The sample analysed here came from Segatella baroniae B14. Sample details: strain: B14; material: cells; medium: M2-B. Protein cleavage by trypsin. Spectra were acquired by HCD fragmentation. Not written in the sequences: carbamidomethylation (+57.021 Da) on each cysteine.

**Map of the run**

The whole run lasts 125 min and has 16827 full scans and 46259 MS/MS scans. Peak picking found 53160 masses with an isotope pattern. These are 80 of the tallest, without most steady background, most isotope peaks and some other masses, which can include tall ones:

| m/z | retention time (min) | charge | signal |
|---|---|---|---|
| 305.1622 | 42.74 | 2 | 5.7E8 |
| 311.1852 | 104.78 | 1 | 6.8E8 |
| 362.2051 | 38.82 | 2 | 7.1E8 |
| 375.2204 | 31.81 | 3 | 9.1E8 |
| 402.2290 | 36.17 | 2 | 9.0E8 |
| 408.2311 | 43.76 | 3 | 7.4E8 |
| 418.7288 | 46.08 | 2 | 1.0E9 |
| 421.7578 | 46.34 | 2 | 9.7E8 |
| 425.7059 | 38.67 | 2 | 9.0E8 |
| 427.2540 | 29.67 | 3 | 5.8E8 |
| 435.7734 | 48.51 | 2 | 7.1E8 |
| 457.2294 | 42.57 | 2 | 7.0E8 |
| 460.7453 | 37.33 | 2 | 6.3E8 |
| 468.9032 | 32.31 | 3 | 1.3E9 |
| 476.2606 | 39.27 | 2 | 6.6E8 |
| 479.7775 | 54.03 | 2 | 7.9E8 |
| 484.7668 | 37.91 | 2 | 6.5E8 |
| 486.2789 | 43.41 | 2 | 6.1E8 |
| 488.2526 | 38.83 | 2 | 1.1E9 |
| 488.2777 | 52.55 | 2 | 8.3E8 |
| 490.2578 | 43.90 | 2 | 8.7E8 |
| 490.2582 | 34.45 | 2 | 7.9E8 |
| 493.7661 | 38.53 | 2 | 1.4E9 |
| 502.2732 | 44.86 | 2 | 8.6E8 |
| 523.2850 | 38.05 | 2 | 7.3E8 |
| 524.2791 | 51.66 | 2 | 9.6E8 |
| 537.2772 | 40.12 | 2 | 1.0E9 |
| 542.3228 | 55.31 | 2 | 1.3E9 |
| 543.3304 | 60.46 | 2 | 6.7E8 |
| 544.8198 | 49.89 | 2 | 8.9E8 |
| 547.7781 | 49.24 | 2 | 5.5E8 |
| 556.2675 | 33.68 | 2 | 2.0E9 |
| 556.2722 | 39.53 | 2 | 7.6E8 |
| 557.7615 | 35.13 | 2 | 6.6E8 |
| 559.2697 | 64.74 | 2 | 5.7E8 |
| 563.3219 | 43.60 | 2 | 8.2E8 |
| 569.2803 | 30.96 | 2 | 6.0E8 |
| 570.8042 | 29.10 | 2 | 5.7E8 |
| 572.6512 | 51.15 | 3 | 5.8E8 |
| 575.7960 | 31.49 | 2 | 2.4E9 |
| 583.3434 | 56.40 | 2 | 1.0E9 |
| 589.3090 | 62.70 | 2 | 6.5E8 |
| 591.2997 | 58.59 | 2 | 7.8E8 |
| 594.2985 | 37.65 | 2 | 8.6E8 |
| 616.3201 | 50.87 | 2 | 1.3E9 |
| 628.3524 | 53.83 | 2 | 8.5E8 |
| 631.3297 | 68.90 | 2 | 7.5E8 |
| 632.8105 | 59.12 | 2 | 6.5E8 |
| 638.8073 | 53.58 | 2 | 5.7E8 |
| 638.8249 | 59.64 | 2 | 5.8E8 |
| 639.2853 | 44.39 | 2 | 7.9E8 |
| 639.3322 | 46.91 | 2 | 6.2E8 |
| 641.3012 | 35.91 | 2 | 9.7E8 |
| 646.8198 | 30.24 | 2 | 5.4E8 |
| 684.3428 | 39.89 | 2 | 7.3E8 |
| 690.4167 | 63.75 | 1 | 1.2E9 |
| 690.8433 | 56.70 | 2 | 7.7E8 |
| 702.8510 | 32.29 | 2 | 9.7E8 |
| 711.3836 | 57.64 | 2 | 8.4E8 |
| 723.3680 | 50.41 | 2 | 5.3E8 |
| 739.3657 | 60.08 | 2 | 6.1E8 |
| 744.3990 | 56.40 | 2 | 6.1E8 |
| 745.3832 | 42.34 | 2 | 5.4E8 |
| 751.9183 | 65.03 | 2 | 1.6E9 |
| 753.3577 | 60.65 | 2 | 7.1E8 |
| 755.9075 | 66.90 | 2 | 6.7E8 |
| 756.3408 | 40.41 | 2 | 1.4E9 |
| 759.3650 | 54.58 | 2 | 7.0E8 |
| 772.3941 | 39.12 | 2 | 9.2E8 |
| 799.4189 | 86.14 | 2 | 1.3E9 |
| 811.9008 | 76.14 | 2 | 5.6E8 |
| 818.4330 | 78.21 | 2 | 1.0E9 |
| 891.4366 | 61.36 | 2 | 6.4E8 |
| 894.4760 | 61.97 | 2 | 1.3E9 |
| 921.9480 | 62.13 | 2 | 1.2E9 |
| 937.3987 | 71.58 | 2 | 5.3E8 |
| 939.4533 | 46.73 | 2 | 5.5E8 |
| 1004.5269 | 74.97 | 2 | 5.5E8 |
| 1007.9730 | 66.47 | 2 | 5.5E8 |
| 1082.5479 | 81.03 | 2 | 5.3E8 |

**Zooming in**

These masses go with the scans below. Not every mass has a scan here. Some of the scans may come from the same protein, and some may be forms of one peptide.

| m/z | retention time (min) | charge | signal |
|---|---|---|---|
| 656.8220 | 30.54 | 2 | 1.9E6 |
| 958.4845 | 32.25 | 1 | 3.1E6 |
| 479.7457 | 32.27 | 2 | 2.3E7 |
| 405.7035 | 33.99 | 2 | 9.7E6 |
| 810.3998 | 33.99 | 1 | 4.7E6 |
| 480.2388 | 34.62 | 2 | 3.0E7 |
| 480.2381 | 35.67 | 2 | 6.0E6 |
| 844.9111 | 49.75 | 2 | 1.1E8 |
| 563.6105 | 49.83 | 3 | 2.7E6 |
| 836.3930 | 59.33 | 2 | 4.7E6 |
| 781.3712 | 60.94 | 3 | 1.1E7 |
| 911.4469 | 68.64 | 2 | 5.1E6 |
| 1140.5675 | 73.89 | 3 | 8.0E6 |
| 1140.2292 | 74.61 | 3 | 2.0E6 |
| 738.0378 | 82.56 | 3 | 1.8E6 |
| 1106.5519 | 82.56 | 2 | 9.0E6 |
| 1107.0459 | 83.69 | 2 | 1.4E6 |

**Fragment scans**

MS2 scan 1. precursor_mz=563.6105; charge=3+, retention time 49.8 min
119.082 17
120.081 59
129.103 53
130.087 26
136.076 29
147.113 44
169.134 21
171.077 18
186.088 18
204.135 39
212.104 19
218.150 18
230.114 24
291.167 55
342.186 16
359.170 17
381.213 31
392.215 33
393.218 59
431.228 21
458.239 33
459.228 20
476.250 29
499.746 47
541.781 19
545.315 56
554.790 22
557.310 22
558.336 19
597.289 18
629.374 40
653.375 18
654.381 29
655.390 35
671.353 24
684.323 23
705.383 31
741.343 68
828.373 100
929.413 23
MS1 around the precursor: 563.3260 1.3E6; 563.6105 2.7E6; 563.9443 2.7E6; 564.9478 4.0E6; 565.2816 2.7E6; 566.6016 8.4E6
Peptide call: QTFVVNATSGSSEYAK, 99%
Annotation:
120.081 F immonium
129.103 y1-H2O
130.087 y1-NH3
136.076 Y immonium
147.113 y1
186.088 internal-NA
212.104 b2-H2O
218.150 y2
230.114 b2
359.170 b3-H2O
381.213 y3
458.239 b4-H2O
459.228 b4-NH3
476.250 b4
557.310 b5-H2O
597.289 y5
671.353 b6-H2O
684.323 y6
741.343 y7
828.373 y8

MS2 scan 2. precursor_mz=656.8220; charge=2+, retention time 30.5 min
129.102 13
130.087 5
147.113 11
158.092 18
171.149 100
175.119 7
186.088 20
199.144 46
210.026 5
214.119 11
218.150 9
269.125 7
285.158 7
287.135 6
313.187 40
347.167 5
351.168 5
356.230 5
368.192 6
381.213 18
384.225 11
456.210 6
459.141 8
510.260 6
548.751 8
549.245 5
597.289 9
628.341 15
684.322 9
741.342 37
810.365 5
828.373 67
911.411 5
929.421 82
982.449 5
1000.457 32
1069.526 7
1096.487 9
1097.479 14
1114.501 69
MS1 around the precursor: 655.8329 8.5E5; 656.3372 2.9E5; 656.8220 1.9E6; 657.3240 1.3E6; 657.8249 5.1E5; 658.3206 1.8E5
Relative to scan 1, this peptide measures about 376.18 Da lighter. The peaks in common include scan 1's y1, y2, y3, y5, y6, y7 and y8.
Peptide call: VVNATSGSSEYAK, 99%
Annotation:
129.102 y1-H2O
130.087 y1-NH3
147.113 y1
158.092 internal-NA-CO
171.149 a2
186.088 internal-NA
199.144 b2
214.119 internal-VN
218.150 y2
269.125 internal-NAT-H2O
285.158 internal-VNA
287.135 internal-NAT
313.187 b3
356.230 a4
381.213 y3
384.225 b4
456.210 y9-H2O 2+
510.260 y4
548.751 y11-H2O 2+
549.245 y11-NH3 2+
597.289 y5
684.322 y6
741.342 y7
810.365 y8-H2O
828.373 y8
911.411 y9-H2O
929.421 y9
982.449 y10-H2O
1000.457 y10
1096.487 y11-H2O
1097.479 y11-NH3
1114.501 y11

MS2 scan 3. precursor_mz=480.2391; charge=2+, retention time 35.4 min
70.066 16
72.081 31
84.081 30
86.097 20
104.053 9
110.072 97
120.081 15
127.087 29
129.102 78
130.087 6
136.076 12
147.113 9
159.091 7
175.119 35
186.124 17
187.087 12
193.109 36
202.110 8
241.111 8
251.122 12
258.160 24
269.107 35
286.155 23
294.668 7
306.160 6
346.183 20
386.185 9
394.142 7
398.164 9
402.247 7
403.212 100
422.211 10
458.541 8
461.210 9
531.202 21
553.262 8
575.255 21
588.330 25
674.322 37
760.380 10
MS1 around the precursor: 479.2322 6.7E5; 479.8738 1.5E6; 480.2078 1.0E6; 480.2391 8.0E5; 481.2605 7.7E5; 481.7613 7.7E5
Peptide call: VWVNN[Deamidated]GNR, 98%
Annotation:
72.081 V immonium
159.091 W immonium
175.119 y1
258.160 a2
286.155 b2
346.183 y3
461.210 y4
575.255 y5
674.322 y6

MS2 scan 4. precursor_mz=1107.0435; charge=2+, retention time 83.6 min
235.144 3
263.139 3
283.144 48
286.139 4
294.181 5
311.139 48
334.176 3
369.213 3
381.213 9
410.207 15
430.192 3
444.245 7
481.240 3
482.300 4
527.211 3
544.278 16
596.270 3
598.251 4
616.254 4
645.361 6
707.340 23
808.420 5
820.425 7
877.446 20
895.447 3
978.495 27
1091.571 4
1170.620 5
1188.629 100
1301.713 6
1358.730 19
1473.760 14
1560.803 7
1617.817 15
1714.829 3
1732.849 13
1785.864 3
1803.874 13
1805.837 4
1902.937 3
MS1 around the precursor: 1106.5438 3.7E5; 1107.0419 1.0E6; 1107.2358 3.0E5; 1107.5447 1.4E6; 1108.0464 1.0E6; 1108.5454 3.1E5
Peptide call: FYVADGSN[Deamidated]GLPITGLYYSFK, 99%
Annotation:
235.144 internal-YV-CO
263.139 internal-YV
283.144 a2
286.139 internal-VAD
294.181 y2
311.139 b2
334.176 internal-YVA
369.213 internal-PITG
381.213 y3
410.207 b3
481.240 b4
482.300 internal-PITGL
544.278 y4
596.270 b5
645.361 internal-PITGLY
707.340 y5
820.425 y6
877.446 y7
978.495 y8
1091.571 y9
1170.620 y10-H2O
1188.629 y10
1301.713 y11
1358.730 y12
1473.760 y13
1560.803 y14
1617.817 y15
1714.829 y16-H2O
1732.849 y16
1785.864 y17-H2O
1803.874 y17
1902.937 y18

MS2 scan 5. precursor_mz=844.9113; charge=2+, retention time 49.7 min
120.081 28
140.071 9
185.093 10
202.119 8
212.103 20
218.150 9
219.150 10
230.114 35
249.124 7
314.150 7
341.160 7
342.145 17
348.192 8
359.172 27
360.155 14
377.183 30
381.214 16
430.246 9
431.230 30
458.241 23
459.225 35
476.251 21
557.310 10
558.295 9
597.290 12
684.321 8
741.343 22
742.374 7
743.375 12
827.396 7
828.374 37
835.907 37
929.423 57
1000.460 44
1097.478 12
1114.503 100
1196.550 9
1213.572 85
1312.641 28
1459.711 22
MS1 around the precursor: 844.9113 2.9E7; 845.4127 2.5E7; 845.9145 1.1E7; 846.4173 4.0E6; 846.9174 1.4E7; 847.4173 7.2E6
Same neutral mass as scan 1, in a different charge state and at about the same time. Shared peaks include that scan's b2, b4, y2, y3, y5, y6, y7 and y8.
Peptide call: QTFVVNATSGSSEYAK, 99%
Annotation:
120.081 F immonium
202.119 a2
212.103 b2-H2O
218.150 y2
230.114 b2
249.124 internal-TF
348.192 internal-TFV
359.172 b3-H2O
360.155 b3-NH3
377.183 b3
381.214 y3
458.241 b4-H2O
459.225 b4-NH3
476.251 b4
557.310 b5-H2O
558.295 b5-NH3
597.290 y5
684.321 y6
741.343 y7
743.375 b7-NH3
828.374 y8
835.907 precursor-H2O 2+
929.423 y9
1000.460 y10
1097.478 y11-NH3
1114.503 y11
1196.550 y12-NH3
1213.572 y12
1312.641 y13
1459.711 y14

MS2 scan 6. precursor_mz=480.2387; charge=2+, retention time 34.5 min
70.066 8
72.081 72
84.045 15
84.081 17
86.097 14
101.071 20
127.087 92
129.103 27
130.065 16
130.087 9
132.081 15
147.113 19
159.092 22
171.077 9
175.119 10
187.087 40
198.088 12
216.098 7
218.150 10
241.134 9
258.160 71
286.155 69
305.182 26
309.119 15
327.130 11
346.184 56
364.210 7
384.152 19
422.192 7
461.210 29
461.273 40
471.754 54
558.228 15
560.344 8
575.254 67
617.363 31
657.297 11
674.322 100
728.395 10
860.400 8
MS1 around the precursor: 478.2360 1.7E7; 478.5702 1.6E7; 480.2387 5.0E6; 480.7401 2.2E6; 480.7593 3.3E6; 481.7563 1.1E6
Same precursor as scan 3. Recurring here: that scan's b2, y1, y3, y4, y5 and y6.
Peptide call: VWVNN[Deamidated]GNR, 98%
Annotation:
72.081 V immonium
159.092 W immonium
175.119 y1
258.160 a2
286.155 b2
346.184 y3
422.192 y7-NH3 2+
461.210 y4
558.228 y5-NH3
575.254 y5
657.297 y6-NH3
674.322 y6
860.400 y7

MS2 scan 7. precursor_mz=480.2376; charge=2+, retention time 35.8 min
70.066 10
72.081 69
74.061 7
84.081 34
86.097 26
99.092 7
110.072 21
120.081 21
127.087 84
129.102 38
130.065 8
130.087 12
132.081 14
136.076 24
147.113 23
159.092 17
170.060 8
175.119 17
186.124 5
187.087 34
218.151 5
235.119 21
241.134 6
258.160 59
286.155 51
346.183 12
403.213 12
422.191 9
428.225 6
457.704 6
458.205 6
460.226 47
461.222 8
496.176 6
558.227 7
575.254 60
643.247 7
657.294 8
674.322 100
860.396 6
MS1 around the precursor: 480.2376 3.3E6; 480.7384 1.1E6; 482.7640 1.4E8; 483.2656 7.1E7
Same precursor as scan 6. A modification may sit on another residue here, which would move the fragments between the two sites. The peaks in common include that scan's b2, y1, y3, y5, y6 and y7.
Peptide call: VWVN[Deamidated]NGNR, 70%; else VWVNN[Deamidated]GNR, 25%
Too few site-determining ions to place the modification firmly.
Annotation, taking the likeliest candidate:
72.081 V immonium
159.092 W immonium
175.119 y1
258.160 a2
286.155 b2
346.183 y3
422.191 y7-NH3 2+
460.226 y4
558.227 y5-NH3
575.254 y5
657.294 y6-NH3
674.322 y6
860.396 y7

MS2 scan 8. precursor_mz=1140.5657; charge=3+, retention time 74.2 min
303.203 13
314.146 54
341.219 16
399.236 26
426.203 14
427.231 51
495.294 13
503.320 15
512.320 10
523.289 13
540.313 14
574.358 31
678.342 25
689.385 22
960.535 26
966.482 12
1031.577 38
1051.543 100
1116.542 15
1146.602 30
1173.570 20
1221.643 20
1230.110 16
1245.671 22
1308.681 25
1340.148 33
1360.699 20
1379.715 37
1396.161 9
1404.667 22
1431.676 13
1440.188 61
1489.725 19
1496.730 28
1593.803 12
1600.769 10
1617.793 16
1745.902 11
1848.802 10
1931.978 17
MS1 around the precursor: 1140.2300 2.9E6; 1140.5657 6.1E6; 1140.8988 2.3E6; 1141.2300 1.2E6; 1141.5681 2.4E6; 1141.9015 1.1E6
Peptide call: AQNLIAEGYINGQDWKQEDVDAGTIDASLVGK as its M+1 isotope, 99%
Annotation:
303.203 y3
314.146 b3
341.219 internal-NLI
399.236 a4
427.231 b4
503.320 y5
512.320 a5
523.289 b5-NH3
540.313 b5
574.358 y6
689.385 y7
960.535 y10
966.482 y18 2+
1031.577 y11
1116.542 y21 2+
1146.602 y12
1173.570 y22 2+
1230.110 y23 2+
1245.671 y13
1340.148 y25 2+
1360.699 y14
1396.161 y26-NH3 2+
1404.667 y26 2+
1431.676 y27-NH3 2+
1440.188 y27 2+
1489.725 y15
1496.730 y28 2+
1600.769 y16-NH3
1617.793 y16
1745.902 y17
1931.978 y18

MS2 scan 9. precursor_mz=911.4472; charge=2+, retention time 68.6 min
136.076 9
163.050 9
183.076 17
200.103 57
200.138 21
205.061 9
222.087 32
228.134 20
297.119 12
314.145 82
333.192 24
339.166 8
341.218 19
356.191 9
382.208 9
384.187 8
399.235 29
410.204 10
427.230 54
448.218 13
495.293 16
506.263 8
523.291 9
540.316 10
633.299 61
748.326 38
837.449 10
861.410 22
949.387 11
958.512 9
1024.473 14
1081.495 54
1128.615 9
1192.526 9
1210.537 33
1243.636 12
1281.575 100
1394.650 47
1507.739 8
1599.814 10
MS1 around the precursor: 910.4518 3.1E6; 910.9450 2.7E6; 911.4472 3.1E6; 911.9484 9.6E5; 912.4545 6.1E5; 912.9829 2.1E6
Peptide call: AQNLIAEGYIN[Deamidated]GQDWK as its M+1 isotope, 90%
Annotation:
136.076 Y immonium
183.076 b2-NH3
200.103 b2
200.138 internal-NL-CO
228.134 internal-NL
297.119 b3-NH3
314.145 b3
333.192 y2
341.218 internal-NLI
356.191 internal-QNL
399.235 a4
410.204 b4-NH3
427.230 b4
448.218 y3
523.291 b5-NH3
540.316 b5
633.299 y5
748.326 y6
861.410 y7
1024.473 y8
1081.495 y9
1192.526 y10-H2O
1210.537 y10
1281.575 y11
1394.650 y12
1507.739 y13

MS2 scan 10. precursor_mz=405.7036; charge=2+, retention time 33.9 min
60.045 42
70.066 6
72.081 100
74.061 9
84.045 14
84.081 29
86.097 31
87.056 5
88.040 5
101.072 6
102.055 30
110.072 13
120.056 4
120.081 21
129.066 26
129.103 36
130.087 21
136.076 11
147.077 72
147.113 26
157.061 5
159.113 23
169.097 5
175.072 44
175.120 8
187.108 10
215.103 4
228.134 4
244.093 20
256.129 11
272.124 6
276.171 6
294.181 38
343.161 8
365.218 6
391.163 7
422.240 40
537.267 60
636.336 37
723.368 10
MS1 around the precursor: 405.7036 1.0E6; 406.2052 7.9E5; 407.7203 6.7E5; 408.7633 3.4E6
Peptide call: SSVDGAFK, 99%
Annotation:
60.045 a1
72.081 V immonium
84.081 K-NH3 immonium
88.040 D immonium
101.072 internal-GA-CO
120.081 F immonium
129.066 internal-GA
129.103 y1-H2O
130.087 y1-NH3
147.077 a2
147.113 y1
157.061 b2-H2O
159.113 internal-SV-CO
169.097 internal-SV-H2O
175.072 b2
187.108 internal-SV
215.103 internal-VD
244.093 internal-DGA
256.129 b3-H2O
272.124 internal-VDG
276.171 y2-H2O
294.181 y2
343.161 internal-VDGA
365.218 y3
391.163 internal-DGAF
422.240 y4
537.267 y5
636.336 y6
723.368 y7

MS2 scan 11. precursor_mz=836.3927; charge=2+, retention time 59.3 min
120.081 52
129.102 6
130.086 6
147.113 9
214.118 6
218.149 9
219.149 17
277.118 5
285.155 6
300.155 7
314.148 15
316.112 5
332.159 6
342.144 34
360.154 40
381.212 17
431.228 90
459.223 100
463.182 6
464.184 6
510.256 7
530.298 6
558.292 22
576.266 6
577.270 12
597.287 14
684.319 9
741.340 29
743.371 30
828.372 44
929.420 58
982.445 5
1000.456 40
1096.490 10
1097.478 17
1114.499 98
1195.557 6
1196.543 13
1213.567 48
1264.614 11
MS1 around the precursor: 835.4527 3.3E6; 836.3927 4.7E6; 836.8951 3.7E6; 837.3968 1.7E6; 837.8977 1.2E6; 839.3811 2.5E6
Relative to scan 5, this peptide measures about 17.04 Da lighter. Shared peaks include scan 5's y5, y6, y7, y8, y9, y10, y11 and y12. Shifted by that mass: that scan's b3 to 360.154, b4 to 459.223.
Peptide call: [Gln->pyro-Glu]-QTFVVNATSGSSEYAK, 99%
Annotation:
120.081 F immonium
129.102 y1-H2O
130.086 y1-NH3
147.113 y1
214.118 internal-VN
218.149 y2
285.155 internal-VNA
332.159 a3
342.144 b3-H2O
360.154 b3
381.212 y3
431.228 a4
459.223 b4
510.256 y4
530.298 a5
558.292 b5
597.287 y5
684.319 y6
741.340 y7
743.371 b7
828.372 y8
929.420 y9
982.445 y10-H2O
1000.456 y10
1096.490 y11-H2O
1097.478 y11-NH3
1114.499 y11
1195.557 y12-H2O
1196.543 y12-NH3
1213.567 y12

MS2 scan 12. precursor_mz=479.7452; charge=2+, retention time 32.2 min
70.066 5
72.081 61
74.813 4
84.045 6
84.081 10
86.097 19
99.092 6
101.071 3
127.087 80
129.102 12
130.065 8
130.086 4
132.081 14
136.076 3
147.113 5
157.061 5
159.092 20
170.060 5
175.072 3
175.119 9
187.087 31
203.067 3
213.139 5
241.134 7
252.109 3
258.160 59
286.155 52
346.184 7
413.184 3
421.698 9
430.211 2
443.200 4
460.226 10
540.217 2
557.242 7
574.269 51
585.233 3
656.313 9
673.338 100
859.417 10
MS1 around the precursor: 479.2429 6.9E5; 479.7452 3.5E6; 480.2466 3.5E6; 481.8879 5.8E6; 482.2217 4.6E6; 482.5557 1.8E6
Against scan 6, the neutral mass is about 0.99 Da lighter. Recurring here: that scan's b2, y1 and y3. Shifted by that mass: scan 6's y4 to 460.226, y5 to 574.269, y6 to 673.338, y7 to 859.417.
Peptide call: VWVNNGNR, 99%
Annotation:
72.081 V immonium
159.092 W immonium
175.119 y1
258.160 a2
286.155 b2
346.184 y3
421.698 y7-NH3 2+
430.211 y7 2+
443.200 y4-NH3
460.226 y4
557.242 y5-NH3
574.269 y5
656.313 y6-NH3
673.338 y6
859.417 y7

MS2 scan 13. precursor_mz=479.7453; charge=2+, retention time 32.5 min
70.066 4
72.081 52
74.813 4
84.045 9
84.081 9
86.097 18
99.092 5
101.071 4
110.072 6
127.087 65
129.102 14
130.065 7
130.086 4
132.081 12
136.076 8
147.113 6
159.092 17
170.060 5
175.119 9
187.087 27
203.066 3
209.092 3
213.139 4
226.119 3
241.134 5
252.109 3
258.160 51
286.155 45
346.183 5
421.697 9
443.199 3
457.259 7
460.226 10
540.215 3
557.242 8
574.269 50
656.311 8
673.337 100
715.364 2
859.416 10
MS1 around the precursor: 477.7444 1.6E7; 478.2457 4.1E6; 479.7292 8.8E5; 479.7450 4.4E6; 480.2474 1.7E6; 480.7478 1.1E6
The same precursor as scan 12 and at about the same time. The peaks in common include scan 12's b2, y1, y3, y4, y5, y6 and y7.
Peptide call: VWVNNGNR, 99%
Annotation:
72.081 V immonium
159.092 W immonium
175.119 y1
258.160 a2
286.155 b2
346.183 y3
421.697 y7-NH3 2+
443.199 y4-NH3
460.226 y4
557.242 y5-NH3
574.269 y5
656.311 y6-NH3
673.337 y6
859.416 y7

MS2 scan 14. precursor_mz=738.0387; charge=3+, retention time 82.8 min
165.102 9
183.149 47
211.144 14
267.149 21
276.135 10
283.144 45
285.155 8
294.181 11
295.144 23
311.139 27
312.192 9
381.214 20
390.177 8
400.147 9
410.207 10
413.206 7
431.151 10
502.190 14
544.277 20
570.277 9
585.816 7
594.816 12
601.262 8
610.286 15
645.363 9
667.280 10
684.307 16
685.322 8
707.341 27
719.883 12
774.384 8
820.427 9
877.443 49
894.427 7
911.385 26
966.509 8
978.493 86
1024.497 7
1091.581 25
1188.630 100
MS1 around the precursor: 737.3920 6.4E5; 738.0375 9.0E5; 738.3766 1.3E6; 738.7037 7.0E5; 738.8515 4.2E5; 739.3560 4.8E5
Relative to scan 4, the neutral mass is about 0.98 Da lighter. Recurring here: that scan's y3, y4, y5, y6, y7, y8, y9 and y10.
Peptide call: FYVADGSNGLPITGLYYSFK, 99%
Annotation:
183.149 internal-LP-CO
211.144 internal-LP
283.144 a2
285.155 internal-NGL
294.181 y2
311.139 b2
312.192 internal-PIT
381.214 y3
410.207 b3
544.277 y4
585.816 y10-H2O 2+
594.816 y10 2+
645.363 internal-PITGLY
707.341 y5
820.427 y6
877.443 y7
911.385 b9
978.493 y8
1024.497 y19-NH3 2+
1091.581 y9
1188.630 y10

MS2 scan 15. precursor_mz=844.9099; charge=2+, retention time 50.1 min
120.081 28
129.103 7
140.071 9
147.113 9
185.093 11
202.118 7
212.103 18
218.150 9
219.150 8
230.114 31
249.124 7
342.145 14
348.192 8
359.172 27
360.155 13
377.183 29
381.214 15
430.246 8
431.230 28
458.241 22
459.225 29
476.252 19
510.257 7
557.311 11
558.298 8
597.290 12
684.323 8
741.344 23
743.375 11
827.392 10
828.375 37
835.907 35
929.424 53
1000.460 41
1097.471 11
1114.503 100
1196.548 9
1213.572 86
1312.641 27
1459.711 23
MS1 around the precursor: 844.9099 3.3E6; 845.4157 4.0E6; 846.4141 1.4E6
Same precursor as scan 5 and at about the same time. The peaks in common include that scan's y7, y8, y9, y10, y11, y12, y13 and y14.
Peptide call: QTFVVNATSGSSEYAK, 99%
Annotation:
120.081 F immonium
129.103 y1-H2O
147.113 y1
202.118 a2
212.103 b2-H2O
218.150 y2
230.114 b2
249.124 internal-TF
348.192 internal-TFV
359.172 b3-H2O
360.155 b3-NH3
377.183 b3
381.214 y3
458.241 b4-H2O
459.225 b4-NH3
476.252 b4
510.257 y4
557.311 b5-H2O
558.298 b5-NH3
597.290 y5
684.323 y6
741.344 y7
743.375 b7-NH3
828.375 y8
835.907 precursor-H2O 2+
929.424 y9
1000.460 y10
1097.471 y11-NH3
1114.503 y11
1196.548 y12-NH3
1213.572 y12
1312.641 y13
1459.711 y14

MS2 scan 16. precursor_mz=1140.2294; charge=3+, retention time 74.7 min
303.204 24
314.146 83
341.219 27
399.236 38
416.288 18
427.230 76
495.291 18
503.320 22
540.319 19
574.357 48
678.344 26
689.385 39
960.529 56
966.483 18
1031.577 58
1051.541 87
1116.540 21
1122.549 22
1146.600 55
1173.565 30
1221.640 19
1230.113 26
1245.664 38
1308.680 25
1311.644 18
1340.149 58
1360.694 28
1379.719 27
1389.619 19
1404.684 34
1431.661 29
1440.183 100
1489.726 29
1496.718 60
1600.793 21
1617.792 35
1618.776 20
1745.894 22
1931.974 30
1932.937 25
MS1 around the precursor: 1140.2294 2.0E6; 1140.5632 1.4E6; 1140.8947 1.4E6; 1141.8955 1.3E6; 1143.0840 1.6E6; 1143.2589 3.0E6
Peptide call: AQNLIAEGYINGQDWKQEDVDAGTIDASLVGK, 99%
Annotation:
303.204 y3
314.146 b3
341.219 internal-NLI
399.236 a4
416.288 y4
427.230 b4
503.320 y5
540.319 b5
574.357 y6
689.385 y7
960.529 y10
966.483 y18 2+
1031.577 y11
1116.540 y21 2+
1146.600 y12
1173.565 y22 2+
1230.113 y23 2+
1245.664 y13
1311.644 y24 2+
1340.149 y25 2+
1360.694 y14
1404.684 y26 2+
1431.661 y27-NH3 2+
1440.183 y27 2+
1489.726 y15
1496.718 y28 2+
1600.793 y16-NH3
1617.792 y16
1745.894 y17
1931.974 y18

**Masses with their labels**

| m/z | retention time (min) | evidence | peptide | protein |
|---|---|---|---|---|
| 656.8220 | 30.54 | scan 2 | VVNATSGSSEYAK | Uncharacterized protein (D8DW11) |
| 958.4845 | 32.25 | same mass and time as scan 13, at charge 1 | VWVNNGNR | Uncharacterized protein (D8DW11) |
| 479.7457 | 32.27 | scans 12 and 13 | VWVNNGNR | Uncharacterized protein (D8DW11) |
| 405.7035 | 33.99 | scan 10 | SSVDGAFK | Uncharacterized protein (D8DW11) |
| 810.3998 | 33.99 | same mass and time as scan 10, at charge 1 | SSVDGAFK | Uncharacterized protein (D8DW11) |
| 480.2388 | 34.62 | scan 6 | VWVNN[Deamidated]GNR | Uncharacterized protein (D8DW11) |
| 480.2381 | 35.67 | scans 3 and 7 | VWVNN[Deamidated]GNR | Uncharacterized protein (D8DW11) |
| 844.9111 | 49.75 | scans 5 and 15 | QTFVVNATSGSSEYAK | Uncharacterized protein (D8DW11) |
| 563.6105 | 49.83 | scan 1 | QTFVVNATSGSSEYAK | Uncharacterized protein (D8DW11) |
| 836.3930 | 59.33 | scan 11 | [Gln->pyro-Glu]-QTFVVNATSGSSEYAK | Uncharacterized protein (D8DW11) |
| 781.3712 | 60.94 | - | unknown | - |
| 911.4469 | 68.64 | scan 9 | AQNLIAEGYIN[Deamidated]GQDWK as its M+1 isotope | Uncharacterized protein (D8DW11) |
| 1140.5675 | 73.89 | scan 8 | AQNLIAEGYINGQDWKQEDVDAGTIDASLVGK as its M+1 isotope | Uncharacterized protein (D8DW11) |
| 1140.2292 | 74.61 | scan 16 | AQNLIAEGYINGQDWKQEDVDAGTIDASLVGK | Uncharacterized protein (D8DW11) |
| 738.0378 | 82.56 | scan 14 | FYVADGSNGLPITGLYYSFK | Uncharacterized protein (D8DW11) |
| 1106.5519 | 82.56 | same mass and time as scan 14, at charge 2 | FYVADGSNGLPITGLYYSFK | Uncharacterized protein (D8DW11) |
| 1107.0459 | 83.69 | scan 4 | FYVADGSN[Deamidated]GLPITGLYYSFK | Uncharacterized protein (D8DW11) |

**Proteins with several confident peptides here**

- Scans 1, 2, 3, 4, 5, 6, 7, 8, 9, 10, 11, 12, 13, 14, 15 and 16: 7 peptides of Uncharacterized protein (PBR_1732, D8DW11, Segatella baroniae). These scans cover residues 177-204 and 207-262 of its 376 residues.